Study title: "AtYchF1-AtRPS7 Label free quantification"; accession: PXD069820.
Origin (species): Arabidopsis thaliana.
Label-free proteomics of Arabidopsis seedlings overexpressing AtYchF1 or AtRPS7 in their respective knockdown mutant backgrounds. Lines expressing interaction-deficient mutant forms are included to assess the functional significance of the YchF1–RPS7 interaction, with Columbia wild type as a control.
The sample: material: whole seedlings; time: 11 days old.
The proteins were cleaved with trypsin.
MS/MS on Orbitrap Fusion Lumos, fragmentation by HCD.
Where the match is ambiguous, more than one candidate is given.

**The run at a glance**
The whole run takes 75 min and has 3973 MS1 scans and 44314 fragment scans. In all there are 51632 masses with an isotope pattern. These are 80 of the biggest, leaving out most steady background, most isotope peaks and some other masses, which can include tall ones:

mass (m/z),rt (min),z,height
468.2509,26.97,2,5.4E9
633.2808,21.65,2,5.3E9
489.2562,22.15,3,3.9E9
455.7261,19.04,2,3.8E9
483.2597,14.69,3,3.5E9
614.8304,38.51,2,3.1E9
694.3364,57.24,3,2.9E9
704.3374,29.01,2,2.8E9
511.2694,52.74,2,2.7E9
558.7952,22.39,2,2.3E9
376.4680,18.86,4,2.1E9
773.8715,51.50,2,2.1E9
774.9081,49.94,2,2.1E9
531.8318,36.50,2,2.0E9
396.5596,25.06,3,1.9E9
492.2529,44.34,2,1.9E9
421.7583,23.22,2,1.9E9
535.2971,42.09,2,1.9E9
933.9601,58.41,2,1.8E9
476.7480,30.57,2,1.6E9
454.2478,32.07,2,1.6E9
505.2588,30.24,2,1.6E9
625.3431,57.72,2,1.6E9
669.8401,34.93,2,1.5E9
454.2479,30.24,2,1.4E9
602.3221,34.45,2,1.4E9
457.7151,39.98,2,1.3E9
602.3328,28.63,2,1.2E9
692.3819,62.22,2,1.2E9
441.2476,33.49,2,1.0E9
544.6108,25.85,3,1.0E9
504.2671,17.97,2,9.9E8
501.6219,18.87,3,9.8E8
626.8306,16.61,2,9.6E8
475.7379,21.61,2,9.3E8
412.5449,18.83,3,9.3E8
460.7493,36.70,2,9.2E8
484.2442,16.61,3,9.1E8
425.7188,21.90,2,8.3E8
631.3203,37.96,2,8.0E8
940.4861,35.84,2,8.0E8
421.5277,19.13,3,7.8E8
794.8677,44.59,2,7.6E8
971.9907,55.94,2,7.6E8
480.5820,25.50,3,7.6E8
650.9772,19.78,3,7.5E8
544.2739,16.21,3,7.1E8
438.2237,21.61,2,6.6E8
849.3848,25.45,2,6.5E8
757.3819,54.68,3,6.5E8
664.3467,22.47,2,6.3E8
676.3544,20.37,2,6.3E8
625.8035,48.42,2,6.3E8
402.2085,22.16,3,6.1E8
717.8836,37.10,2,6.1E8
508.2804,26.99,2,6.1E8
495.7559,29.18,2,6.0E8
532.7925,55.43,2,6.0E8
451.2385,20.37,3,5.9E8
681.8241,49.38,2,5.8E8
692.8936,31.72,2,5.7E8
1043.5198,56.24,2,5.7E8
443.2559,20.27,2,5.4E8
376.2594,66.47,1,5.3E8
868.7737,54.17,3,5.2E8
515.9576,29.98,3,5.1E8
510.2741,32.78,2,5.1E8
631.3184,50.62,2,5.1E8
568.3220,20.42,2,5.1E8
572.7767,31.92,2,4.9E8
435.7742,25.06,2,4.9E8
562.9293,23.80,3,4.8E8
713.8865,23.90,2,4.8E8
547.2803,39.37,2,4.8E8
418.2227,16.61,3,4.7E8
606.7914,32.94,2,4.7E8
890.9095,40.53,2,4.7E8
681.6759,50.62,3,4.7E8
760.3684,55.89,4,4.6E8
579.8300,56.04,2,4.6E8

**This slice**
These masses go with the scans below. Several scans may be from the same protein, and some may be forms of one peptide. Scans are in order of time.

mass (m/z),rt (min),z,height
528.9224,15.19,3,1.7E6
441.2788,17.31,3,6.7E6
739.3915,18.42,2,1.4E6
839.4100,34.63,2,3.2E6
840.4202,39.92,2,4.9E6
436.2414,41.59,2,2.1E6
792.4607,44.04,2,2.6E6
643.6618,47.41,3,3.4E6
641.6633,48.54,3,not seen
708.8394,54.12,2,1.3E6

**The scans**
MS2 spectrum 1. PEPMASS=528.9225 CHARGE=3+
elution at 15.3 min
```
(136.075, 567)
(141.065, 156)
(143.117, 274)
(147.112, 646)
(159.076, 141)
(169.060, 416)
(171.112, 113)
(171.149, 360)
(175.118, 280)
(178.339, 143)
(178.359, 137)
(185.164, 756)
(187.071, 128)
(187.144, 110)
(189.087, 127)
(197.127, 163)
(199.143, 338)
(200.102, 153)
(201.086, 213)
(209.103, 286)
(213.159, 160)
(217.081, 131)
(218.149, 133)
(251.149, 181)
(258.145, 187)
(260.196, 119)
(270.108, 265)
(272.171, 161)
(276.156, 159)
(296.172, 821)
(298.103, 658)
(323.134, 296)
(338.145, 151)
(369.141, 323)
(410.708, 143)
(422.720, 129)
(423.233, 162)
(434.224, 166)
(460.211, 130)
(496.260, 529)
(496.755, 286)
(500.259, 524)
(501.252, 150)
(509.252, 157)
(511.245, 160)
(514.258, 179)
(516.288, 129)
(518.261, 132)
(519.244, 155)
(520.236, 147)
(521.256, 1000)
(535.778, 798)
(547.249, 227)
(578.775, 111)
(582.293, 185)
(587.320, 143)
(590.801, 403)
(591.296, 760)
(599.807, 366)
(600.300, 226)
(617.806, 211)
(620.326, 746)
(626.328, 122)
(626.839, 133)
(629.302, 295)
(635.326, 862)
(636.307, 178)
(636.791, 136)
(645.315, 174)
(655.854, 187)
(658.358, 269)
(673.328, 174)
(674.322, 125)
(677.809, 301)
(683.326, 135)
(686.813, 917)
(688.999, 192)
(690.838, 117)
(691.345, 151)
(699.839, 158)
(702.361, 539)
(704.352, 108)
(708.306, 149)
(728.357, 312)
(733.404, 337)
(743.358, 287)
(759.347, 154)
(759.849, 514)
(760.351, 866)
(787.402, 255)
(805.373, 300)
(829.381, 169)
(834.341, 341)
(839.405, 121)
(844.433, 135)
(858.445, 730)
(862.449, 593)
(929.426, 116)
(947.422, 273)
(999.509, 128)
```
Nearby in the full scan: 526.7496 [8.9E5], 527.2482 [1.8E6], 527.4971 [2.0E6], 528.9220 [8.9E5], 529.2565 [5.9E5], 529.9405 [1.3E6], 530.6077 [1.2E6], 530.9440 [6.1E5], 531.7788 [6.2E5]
Fragment assignments: 147.112 = y1; 276.156 = y2; 434.224 = y4; 521.256 = y5; 620.326 = y6; 733.404 = y7; 862.449 = y8; 999.509 = y9; 500.259 = y9++; 535.778 = y10++; 599.807 = y11++; 635.326 = y12++; 699.839 = y13++; 728.357 = y14++; 187.071 = b2; 258.145 = y2-H2O; 209.103 = y4-NH3++; 844.433 = y8-H2O; 422.720 = y8-H2O++; 590.801 = y11-H2O++; 591.296 = y11-NH3++; 690.838 = y13-H2O++; 169.060 = b2-H2O; 298.103 = b3-H2O; 369.141 = b4-H2O; 834.341 = b8-H2O; 947.422 = b9-H2O; 159.076 = a2; 338.145 = internal AHE; 691.345 = y13-H2O++ M+1
Ranking:
#1 EGEAQAHEIVSGTEK 0.99
Source protein: Interactor of constitutive active ROPs 2, chloroplastic (ICR2, Q9ZQC5)
Probably co-isolated: VVAEAAQAAAR (2+, m/z 528.79): 175.118 = y1; 199.143 = b2; 516.288 = y5; 658.358 = y7; 787.402 = y8; 858.445 = y9

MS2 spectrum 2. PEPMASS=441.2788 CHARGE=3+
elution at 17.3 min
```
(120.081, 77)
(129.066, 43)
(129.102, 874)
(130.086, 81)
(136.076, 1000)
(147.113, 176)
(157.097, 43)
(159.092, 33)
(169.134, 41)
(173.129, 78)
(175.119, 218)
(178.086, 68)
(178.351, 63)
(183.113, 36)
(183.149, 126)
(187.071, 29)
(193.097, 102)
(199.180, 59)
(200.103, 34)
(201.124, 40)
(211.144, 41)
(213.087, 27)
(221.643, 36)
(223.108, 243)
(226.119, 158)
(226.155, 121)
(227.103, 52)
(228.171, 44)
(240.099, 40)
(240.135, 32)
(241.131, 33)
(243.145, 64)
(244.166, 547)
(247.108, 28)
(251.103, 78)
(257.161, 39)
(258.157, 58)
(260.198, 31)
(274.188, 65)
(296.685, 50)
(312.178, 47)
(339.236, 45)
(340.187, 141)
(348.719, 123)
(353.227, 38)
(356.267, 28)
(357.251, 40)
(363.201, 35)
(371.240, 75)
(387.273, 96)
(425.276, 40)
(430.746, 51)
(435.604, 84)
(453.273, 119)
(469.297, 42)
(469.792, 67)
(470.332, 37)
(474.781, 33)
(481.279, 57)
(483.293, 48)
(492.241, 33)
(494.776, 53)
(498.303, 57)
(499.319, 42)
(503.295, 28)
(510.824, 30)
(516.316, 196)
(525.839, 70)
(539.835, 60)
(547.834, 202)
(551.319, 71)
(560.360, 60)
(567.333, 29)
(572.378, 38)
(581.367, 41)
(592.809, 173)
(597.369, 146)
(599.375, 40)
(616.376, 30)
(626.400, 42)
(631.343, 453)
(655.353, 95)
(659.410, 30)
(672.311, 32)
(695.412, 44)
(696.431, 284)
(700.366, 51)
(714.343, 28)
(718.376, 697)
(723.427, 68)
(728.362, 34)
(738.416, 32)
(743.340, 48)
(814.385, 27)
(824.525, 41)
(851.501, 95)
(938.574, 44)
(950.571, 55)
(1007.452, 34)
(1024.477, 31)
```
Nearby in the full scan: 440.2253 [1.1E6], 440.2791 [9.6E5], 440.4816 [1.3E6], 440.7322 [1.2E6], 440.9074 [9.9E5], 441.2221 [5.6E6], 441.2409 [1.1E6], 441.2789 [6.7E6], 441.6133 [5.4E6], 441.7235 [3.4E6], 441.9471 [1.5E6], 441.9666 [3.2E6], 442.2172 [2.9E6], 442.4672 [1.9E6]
Fragment assignments: 147.113 = y1; 244.166 = y2; 357.251 = y3; 470.332 = y4; 599.375 = y5; 696.431 = y6; 348.719 = y6++; 824.525 = y7; 938.574 = y8; 469.792 = y8++; 547.834 = y10++; 597.369 = y11++; 228.171 = b2; 498.303 = b5; 626.400 = b6; 483.293 = b9++; 539.835 = b10++; 129.102 = y1-H2O; 130.086 = y1-NH3; 226.155 = y2-H2O; 581.367 = y5-H2O; 211.144 = b2-NH3; 481.279 = b5-NH3; 353.227 = b7-H2O++; 474.781 = b9-NH3++; 435.604 = precursor-NH3+++; 340.187 = internal PEL; 453.273 = internal PELL
Ranking:
#1 KVGVNKPELLPK 0.99
Source protein: Thylakoid lumenal 15.0 kDa protein 2, chloroplastic (At5g52970, Q9LVV5)

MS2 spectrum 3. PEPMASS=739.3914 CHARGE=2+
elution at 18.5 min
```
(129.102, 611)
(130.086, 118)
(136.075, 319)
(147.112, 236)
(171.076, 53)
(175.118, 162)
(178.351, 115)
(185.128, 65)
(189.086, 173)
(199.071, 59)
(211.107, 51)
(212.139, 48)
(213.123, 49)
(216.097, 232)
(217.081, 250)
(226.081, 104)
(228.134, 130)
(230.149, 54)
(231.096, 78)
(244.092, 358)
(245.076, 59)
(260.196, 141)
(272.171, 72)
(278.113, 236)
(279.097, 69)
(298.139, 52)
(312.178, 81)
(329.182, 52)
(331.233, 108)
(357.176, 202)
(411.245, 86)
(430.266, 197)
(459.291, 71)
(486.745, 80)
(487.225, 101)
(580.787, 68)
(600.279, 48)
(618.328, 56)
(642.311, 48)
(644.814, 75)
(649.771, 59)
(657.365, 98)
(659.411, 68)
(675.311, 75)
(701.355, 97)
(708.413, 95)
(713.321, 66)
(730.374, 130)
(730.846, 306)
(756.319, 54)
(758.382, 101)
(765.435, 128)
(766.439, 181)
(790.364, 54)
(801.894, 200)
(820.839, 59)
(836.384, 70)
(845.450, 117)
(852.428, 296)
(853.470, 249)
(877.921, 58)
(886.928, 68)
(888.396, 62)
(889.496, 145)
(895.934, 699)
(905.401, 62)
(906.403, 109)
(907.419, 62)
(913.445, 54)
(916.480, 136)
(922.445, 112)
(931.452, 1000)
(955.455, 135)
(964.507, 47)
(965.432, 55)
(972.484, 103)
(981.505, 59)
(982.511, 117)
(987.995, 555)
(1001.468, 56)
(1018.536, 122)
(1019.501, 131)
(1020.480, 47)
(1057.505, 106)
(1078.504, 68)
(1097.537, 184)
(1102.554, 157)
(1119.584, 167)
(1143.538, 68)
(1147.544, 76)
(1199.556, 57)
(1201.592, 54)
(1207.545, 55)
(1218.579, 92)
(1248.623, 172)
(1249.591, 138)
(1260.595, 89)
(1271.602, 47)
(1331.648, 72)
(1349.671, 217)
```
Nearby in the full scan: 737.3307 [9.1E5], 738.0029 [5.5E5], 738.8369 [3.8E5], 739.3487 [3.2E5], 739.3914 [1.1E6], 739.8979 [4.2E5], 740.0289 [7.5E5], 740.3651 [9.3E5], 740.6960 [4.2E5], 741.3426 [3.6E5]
Fragment assignments: 147.112 = y1; 260.196 = y2; 331.233 = y3; 459.291 = y4; 659.411 = y6; 889.496 = y8; 1018.536 = y9; 1119.584 = y10; 1248.623 = y11; 1349.671 = y12; 230.149 = b2; 906.403 = b8; 1147.544 = b10; 1218.579 = b11; 129.102 = y1-H2O; 130.086 = y1-NH3; 1102.554 = y10-NH3; 212.139 = b2-H2O; 213.123 = b2-NH3; 888.396 = b8-H2O; 1001.468 = b9-H2O
Ranking:
#1 KTETETESLQALK 0.99
Source protein: S-alkyl-thiohydroximate lyase SUR1 (SUR1, Q9SIV0)
Probably co-isolated: SEYDESGPSIVHR (2+, m/z 738.34): 175.118 = y1; 217.081 = b2; 312.178 = y2; 411.245 = y3; 708.413 = y6; 765.435 = y7; 981.505 = y9

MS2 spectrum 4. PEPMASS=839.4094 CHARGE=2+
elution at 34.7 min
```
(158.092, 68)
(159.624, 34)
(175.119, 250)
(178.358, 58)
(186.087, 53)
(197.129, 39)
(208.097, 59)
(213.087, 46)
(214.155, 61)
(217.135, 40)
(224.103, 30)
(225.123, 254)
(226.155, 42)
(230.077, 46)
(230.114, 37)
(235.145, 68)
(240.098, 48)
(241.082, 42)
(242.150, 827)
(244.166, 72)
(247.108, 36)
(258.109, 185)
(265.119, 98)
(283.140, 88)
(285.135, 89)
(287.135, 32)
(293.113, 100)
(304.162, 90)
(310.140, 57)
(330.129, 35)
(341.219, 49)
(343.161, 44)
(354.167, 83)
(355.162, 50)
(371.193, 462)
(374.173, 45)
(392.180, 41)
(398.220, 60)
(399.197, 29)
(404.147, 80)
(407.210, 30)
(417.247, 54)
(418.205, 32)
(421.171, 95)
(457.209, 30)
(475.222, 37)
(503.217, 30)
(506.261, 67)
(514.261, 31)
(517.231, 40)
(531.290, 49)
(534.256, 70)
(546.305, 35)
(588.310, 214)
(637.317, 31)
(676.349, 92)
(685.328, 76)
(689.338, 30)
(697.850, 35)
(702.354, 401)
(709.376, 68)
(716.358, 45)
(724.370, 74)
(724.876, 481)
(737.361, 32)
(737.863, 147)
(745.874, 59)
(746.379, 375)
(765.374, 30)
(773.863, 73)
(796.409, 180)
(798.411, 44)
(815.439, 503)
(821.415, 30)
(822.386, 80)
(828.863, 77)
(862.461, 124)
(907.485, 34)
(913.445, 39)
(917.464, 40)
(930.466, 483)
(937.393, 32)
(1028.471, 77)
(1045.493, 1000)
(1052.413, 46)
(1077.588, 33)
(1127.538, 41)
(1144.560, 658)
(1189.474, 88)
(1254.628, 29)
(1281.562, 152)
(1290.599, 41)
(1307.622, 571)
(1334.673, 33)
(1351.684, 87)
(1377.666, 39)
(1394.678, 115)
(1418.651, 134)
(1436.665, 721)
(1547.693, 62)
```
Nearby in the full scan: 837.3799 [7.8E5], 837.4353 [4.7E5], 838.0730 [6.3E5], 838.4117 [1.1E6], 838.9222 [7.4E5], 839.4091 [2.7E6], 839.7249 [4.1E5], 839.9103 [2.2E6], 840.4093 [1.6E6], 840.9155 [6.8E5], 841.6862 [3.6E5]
Fragment assignments: 175.119 = y1; 304.162 = y2; 417.247 = y3; 531.290 = y4; 588.310 = y5; 702.354 = y6; 815.439 = y7; 930.466 = y8; 1045.493 = y9; 1144.560 = y10; 1307.622 = y11; 1436.665 = y12; 242.150 = b2; 371.193 = b3; 534.256 = b4; 158.092 = y1-NH3; 287.135 = y2-NH3; 514.261 = y4-NH3; 685.328 = y6-NH3; 798.411 = y7-NH3; 913.445 = y8-NH3; 1028.471 = y9-NH3; 1127.538 = y10-NH3; 1290.599 = y11-NH3; 1418.651 = y12-H2O; 1547.693 = y13-NH3; 773.863 = y13-H2O++; 225.123 = b2-NH3; 354.167 = b3-NH3; 517.231 = b4-NH3; 214.155 = a2; 506.261 = a4; 230.114 = internal QE-CO; 240.098 = internal QE-H2O; 258.109 = internal QE; 265.119 = internal EY-CO; 293.113 = internal EY; 330.129 = internal VDD; 343.161 = internal DIN; 374.173 = internal EYV-H2O; 392.180 = internal EYV; 399.197 = internal INGN; 421.171 = internal QEY
Ranking:
#1 LQEYVDDINGNIER 0.99
Source protein: Acetylornithine deacetylase (At4g17830, Q9C5C4)

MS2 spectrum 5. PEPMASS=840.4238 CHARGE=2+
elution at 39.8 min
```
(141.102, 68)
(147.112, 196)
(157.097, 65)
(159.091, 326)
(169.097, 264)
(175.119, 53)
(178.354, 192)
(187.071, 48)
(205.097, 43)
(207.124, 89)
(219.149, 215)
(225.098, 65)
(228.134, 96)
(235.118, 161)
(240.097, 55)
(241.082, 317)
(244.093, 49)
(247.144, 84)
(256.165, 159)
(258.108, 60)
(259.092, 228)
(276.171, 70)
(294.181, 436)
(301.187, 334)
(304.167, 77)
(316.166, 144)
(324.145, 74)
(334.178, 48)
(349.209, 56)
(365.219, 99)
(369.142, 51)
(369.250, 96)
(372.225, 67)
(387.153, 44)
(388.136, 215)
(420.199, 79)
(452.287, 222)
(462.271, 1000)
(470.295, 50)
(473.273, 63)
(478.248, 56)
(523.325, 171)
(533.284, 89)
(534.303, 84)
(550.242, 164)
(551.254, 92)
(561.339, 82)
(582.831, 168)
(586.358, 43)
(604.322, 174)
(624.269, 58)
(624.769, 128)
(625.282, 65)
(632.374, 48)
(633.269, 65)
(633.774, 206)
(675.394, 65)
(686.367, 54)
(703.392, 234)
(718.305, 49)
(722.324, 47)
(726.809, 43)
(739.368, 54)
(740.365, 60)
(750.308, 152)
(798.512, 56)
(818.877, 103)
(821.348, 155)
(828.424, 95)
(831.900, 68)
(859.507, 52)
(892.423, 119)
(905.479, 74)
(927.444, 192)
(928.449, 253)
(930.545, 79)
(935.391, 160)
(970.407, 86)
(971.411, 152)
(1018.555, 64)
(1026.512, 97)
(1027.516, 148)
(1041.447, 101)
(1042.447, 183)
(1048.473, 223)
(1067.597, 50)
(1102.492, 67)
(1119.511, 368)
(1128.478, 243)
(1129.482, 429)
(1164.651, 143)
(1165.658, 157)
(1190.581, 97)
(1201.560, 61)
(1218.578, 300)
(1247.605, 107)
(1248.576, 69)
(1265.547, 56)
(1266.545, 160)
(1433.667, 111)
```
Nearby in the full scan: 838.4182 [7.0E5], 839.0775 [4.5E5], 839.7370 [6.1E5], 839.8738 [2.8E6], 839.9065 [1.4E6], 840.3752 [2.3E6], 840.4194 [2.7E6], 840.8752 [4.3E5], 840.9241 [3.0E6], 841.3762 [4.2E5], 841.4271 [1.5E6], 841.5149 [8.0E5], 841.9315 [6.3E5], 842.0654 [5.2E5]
Fragment assignments: 147.112 = y1; 294.181 = y2; 365.219 = y3; 462.271 = y4; 561.339 = y5; 632.374 = y6; 859.507 = y8; 930.545 = y9; 1067.597 = y10; 534.303 = y10++; 1164.651 = y11; 582.831 = y11++; 259.092 = b2; 388.136 = b3; 750.308 = b6; 821.348 = b7; 935.391 = b8; 1048.473 = b9; 1119.511 = b10; 1218.578 = b11; 276.171 = y2-H2O; 241.082 = b2-H2O; 1102.492 = b10-NH3; 551.254 = b10-H2O++; 1201.560 = b11-NH3; 1190.581 = a11; 831.900 = precursor-NH3++; 316.166 = internal PAF; 369.142 = internal EEQ-H2O; 387.153 = internal EEQ; 420.199 = internal PHAN; 533.284 = internal PHANL; 604.322 = internal PHANLA; 1165.658 = y11 M+1
Ranking:
#1 [Acetyl]-SEEQPHANLAVPAFK 0.99
Source protein: S-alkyl-thiohydroximate lyase SUR1 (SUR1, Q9SIV0)

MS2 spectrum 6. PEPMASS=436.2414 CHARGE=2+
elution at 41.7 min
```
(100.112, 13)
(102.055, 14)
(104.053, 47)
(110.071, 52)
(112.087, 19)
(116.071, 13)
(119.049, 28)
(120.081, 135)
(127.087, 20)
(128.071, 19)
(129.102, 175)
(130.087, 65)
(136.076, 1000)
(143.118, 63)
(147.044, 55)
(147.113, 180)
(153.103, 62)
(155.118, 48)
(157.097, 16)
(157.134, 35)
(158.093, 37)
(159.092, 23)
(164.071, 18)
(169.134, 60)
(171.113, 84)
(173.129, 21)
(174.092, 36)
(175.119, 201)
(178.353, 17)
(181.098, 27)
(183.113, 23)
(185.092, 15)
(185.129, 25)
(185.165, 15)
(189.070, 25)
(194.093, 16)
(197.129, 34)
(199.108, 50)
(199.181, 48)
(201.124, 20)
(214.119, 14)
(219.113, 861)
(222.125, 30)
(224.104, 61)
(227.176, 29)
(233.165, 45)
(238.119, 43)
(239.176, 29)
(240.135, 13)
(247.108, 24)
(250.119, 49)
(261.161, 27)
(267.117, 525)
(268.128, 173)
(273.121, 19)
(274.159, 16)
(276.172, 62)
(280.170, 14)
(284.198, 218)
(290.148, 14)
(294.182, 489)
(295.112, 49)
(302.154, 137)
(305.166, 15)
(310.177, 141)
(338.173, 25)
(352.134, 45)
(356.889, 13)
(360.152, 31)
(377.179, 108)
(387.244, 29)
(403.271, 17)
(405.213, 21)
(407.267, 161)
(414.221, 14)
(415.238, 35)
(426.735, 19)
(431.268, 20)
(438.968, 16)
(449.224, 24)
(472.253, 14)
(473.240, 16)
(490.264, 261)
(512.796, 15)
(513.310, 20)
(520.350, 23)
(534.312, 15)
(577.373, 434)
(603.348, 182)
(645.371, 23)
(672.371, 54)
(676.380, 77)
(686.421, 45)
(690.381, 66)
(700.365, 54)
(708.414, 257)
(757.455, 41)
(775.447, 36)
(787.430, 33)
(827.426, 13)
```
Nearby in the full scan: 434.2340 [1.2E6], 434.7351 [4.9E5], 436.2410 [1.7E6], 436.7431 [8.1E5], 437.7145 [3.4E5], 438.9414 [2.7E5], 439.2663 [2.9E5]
Fragment assignments: 147.113 = y1; 294.182 = y2; 407.267 = y3; 520.350 = y4; 577.373 = y5; 708.414 = y6; 295.112 = b2; 352.134 = b3; 129.102 = y1-H2O; 130.087 = y1-NH3; 276.172 = y2-H2O; 267.117 = a2; 143.118 = internal GI-CO; 171.113 = internal GI; 189.070 = internal MG; 199.181 = internal II-CO; 227.176 = internal II; 233.165 = internal IF-CO; 261.161 = internal IF; 284.198 = internal GII; 302.154 = internal MGI; 415.238 = internal MGII; 431.268 = internal GIIF; 104.053 = Imm-M; 120.081 = Imm-F; 136.076 = Imm-Y
Ranking:
#1 YMGIIFK 0.99
Source protein: Beta-hexosaminidase 1 (HEXO1, A7WM73)

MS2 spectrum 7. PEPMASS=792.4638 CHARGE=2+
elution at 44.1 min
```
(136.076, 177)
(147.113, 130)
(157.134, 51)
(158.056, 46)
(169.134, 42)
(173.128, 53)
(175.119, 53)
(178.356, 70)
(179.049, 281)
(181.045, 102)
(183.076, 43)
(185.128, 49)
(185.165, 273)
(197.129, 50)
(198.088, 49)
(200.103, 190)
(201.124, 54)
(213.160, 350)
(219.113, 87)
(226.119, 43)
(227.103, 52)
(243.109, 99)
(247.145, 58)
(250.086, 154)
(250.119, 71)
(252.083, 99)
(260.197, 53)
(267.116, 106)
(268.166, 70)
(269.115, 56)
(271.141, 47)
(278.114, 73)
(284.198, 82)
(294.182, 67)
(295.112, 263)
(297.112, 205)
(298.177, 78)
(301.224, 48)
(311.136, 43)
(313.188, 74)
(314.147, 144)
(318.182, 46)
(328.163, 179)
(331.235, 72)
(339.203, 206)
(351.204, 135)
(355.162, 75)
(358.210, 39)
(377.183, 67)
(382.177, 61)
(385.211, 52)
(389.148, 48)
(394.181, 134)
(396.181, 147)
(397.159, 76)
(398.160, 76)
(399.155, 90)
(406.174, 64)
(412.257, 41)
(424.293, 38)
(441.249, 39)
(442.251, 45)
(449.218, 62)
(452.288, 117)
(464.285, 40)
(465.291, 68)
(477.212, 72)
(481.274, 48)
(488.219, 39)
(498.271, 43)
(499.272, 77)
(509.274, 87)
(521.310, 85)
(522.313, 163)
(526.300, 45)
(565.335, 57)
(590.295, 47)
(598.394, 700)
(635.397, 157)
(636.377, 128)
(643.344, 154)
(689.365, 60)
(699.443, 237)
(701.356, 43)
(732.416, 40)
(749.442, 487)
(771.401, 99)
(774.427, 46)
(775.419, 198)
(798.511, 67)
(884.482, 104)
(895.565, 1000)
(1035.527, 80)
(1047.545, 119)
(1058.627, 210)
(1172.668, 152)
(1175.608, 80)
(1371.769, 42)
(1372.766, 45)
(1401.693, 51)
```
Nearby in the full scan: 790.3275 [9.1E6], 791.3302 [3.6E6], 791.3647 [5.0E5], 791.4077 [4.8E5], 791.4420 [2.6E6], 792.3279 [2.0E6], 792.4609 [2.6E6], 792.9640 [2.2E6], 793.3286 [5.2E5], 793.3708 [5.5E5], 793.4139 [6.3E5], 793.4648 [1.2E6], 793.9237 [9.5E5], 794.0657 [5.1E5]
Fragment assignments: 147.113 = y1; 260.197 = y2; 331.235 = y3; 598.394 = y6; 699.443 = y7; 798.511 = y8; 895.565 = y9; 1058.627 = y10; 1172.668 = y11; 1371.769 = y13; 213.160 = b2; 284.198 = b3; 412.257 = b4; 526.300 = b5; 689.365 = b6; 521.310 = y10-NH3++; 509.274 = b5-NH3; 185.165 = a2; 268.166 = internal PGL; 298.177 = internal PVT; 313.188 = internal LAQ; 314.147 = internal AQN; 339.203 = internal PGLA; 406.174 = internal QNY; 452.288 = internal PGLAI; 477.212 = internal AQNY; 565.335 = internal PVTPGL; 136.076 = Imm-Y; 1372.766 = y13 M+1
Ranking:
#1 VLAQNYPVTPGLAIK 0.99
Source protein: Thylakoid lumenal 15.0 kDa protein 2, chloroplastic (At5g52970, Q9LVV5)

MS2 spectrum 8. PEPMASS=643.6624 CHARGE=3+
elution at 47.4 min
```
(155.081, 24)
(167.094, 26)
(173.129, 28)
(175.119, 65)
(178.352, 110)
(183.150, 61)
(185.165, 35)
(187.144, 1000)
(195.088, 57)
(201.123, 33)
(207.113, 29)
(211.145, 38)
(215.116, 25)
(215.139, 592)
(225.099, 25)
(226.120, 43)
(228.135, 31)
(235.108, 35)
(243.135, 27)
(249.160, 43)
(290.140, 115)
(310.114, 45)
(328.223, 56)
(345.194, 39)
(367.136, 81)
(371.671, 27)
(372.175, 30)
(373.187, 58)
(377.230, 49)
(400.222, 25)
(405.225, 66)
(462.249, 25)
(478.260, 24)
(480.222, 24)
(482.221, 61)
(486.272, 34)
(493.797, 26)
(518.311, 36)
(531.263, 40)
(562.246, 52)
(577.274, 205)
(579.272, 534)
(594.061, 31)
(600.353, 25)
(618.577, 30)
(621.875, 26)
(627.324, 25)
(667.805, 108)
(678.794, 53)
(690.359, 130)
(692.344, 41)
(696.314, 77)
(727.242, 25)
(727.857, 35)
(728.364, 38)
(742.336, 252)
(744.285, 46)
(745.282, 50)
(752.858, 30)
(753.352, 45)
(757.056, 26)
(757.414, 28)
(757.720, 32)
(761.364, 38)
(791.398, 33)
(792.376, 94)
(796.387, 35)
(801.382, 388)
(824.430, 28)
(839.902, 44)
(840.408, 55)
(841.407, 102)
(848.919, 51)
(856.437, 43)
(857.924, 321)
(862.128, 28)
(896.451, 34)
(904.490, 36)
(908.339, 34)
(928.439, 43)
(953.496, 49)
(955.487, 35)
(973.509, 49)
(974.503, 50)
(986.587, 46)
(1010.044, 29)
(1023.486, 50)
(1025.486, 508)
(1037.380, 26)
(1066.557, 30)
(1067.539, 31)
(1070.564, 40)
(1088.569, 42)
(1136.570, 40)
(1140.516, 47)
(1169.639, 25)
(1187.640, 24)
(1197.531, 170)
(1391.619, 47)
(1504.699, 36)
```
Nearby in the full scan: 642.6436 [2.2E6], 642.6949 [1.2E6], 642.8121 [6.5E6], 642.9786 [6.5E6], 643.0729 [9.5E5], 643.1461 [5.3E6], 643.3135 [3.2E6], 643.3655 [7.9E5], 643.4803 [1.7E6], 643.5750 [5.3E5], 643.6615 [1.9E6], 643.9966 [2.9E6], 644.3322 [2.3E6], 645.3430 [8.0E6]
Fragment assignments: 175.119 = y1; 482.221 = y3; 579.272 = y4; 290.140 = y4++; 742.336 = y5; 371.671 = y5++; 841.407 = y6; 928.439 = y7; 1025.486 = y8; 1140.516 = y9; 1197.531 = y10; 667.805 = y11++; 1391.619 = y12; 696.314 = y12++; 1504.699 = y13; 752.858 = y13++; 801.382 = y14++; 857.924 = y15++; 215.139 = b2; 328.223 = b3; 904.490 = b9; 1088.569 = b11; 1187.640 = b12; 562.246 = y4-NH3; 792.376 = y14-H2O++; 848.919 = y15-H2O++; 1070.564 = b11-H2O; 1169.639 = b12-H2O; 187.144 = a2; 167.094 = internal GH-CO; 183.150 = internal LP-CO; 195.088 = internal GH; 211.145 = internal LP; 310.114 = internal HGD; 367.136 = internal GHGD; 405.225 = internal PLGH; 462.249 = internal PLGHG; 577.274 = internal PLGHGD
Ranking:
#1 TILPLGHGDPSVYPC[Carbamidomethyl]FR 0.99
Source protein: S-alkyl-thiohydroximate lyase SUR1 (SUR1, Q9SIV0)

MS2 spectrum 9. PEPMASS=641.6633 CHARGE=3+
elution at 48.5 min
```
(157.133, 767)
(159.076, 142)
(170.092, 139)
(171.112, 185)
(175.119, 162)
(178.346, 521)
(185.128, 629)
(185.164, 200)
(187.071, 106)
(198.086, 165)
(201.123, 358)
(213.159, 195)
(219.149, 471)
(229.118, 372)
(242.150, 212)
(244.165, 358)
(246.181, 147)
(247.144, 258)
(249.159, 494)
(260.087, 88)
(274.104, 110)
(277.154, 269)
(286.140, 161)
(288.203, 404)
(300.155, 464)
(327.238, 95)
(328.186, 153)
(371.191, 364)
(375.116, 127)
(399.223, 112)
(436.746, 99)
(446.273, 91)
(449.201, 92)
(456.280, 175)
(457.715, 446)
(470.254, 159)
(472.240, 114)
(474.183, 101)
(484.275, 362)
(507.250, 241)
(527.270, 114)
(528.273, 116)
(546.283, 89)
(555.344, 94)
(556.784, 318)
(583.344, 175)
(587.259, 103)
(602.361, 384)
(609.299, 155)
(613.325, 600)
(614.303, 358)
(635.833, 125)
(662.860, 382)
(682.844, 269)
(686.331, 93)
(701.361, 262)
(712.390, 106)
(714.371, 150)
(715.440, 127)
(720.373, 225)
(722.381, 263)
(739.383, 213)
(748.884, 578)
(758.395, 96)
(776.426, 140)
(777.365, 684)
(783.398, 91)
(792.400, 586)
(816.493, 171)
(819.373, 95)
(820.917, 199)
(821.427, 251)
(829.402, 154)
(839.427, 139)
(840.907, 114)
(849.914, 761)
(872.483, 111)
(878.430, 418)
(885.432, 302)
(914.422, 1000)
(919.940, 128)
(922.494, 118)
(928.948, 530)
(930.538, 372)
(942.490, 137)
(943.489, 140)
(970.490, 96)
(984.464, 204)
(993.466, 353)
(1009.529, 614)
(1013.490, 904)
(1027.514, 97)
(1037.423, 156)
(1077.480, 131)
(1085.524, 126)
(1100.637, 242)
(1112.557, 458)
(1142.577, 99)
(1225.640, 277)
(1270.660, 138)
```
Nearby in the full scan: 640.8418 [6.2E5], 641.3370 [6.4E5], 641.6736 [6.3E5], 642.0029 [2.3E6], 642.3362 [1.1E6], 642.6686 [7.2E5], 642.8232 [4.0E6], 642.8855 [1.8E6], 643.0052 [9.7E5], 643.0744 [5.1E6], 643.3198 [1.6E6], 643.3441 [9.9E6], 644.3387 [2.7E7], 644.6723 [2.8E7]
Fragment assignments: 300.155 = y5++; 242.150 = b2; 371.191 = b3; 484.275 = b4; 783.398 = b7; 456.280 = a4
Ranking:
#1 LQELNQGSLNQVPSHMK 0.45
Source protein: BHLH domain-containing protein (C24_LOCUS11900, A0A5S9X9Y4), if the peptide is right

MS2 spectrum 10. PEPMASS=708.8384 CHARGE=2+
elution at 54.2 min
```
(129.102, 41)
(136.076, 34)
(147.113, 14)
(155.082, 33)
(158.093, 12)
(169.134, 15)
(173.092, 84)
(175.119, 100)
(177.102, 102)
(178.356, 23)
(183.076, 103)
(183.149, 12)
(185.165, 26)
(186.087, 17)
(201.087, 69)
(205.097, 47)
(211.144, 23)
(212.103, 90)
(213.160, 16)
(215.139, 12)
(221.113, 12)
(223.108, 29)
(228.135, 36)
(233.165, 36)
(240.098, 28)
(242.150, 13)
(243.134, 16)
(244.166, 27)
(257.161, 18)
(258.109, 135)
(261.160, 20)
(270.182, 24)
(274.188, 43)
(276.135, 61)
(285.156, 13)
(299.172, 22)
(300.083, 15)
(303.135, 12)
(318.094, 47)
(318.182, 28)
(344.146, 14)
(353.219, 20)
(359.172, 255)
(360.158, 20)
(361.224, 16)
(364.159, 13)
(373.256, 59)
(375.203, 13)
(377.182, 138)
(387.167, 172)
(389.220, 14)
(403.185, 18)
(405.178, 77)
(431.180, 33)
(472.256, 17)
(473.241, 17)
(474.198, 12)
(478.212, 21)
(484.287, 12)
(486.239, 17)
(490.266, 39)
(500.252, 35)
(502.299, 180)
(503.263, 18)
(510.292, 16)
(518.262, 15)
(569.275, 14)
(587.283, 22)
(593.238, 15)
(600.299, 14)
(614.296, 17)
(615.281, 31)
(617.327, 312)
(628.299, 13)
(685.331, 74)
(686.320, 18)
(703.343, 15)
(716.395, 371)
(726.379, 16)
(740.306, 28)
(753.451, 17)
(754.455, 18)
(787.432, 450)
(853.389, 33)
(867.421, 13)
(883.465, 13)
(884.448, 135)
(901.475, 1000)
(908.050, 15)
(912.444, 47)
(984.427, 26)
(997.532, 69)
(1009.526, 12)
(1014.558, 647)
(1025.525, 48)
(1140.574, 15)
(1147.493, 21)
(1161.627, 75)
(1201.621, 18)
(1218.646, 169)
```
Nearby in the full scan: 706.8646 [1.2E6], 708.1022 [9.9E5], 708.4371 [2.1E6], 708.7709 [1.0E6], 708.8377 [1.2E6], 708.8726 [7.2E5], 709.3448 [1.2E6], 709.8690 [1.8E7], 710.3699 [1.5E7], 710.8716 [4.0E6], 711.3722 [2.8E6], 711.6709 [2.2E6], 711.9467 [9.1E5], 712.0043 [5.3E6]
Fragment assignments: 147.113 = y1; 478.212 = y4; 593.238 = y5; 740.306 = y6; 853.389 = y7; 984.427 = y8; 1147.493 = y9; 270.182 = b3; 129.102 = a2; 136.076 = Imm-Y
Ranking:
#1 GVIYMLFDNC[Carbamidomethyl]GK 0.90
Source protein: S-alkyl-thiohydroximate lyase SUR1 (SUR1, Q9SIV0)

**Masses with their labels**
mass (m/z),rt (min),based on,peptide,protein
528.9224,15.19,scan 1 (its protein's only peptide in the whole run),EGEAQAHEIVSGTEK,ICR2 (rests on one peptide)
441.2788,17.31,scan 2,KVGVNKPELLPK,At5g52970
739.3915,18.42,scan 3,KTETETESLQALK,SUR1
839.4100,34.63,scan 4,LQEYVDDINGNIER,At4g17830
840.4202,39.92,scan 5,[Acetyl]-SEEQPHANLAVPAFK,SUR1
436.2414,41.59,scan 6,YMGIIFK,HEXO1
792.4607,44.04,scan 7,VLAQNYPVTPGLAIK,At5g52970
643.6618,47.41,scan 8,TILPLGHGDPSVYPC[Carbamidomethyl]FR,SUR1
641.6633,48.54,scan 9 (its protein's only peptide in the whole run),LQELNQGSLNQVPSHMK (only a guess),"BHLH domain-containing protein (A0A5S9X9Y4), if the peptide is right (rests on one peptide)"
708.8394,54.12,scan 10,GVIYMLFDNC[Carbamidomethyl]GK,SUR1

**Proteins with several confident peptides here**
- Scans 2 and 7: 2 peptides of Thylakoid lumenal 15.0 kDa protein 2, chloroplastic (At5g52970, Q9LVV5). These scans cover residues 76-87 and 124-138 of its 223 residues.
- Scans 3, 5, 8 and 10: 4 peptides of S-alkyl-thiohydroximate lyase SUR1 (SUR1, Q9SIV0). These scans cover residues 2-16, 51-62, 67-83 and 442-454 of its 462 residues.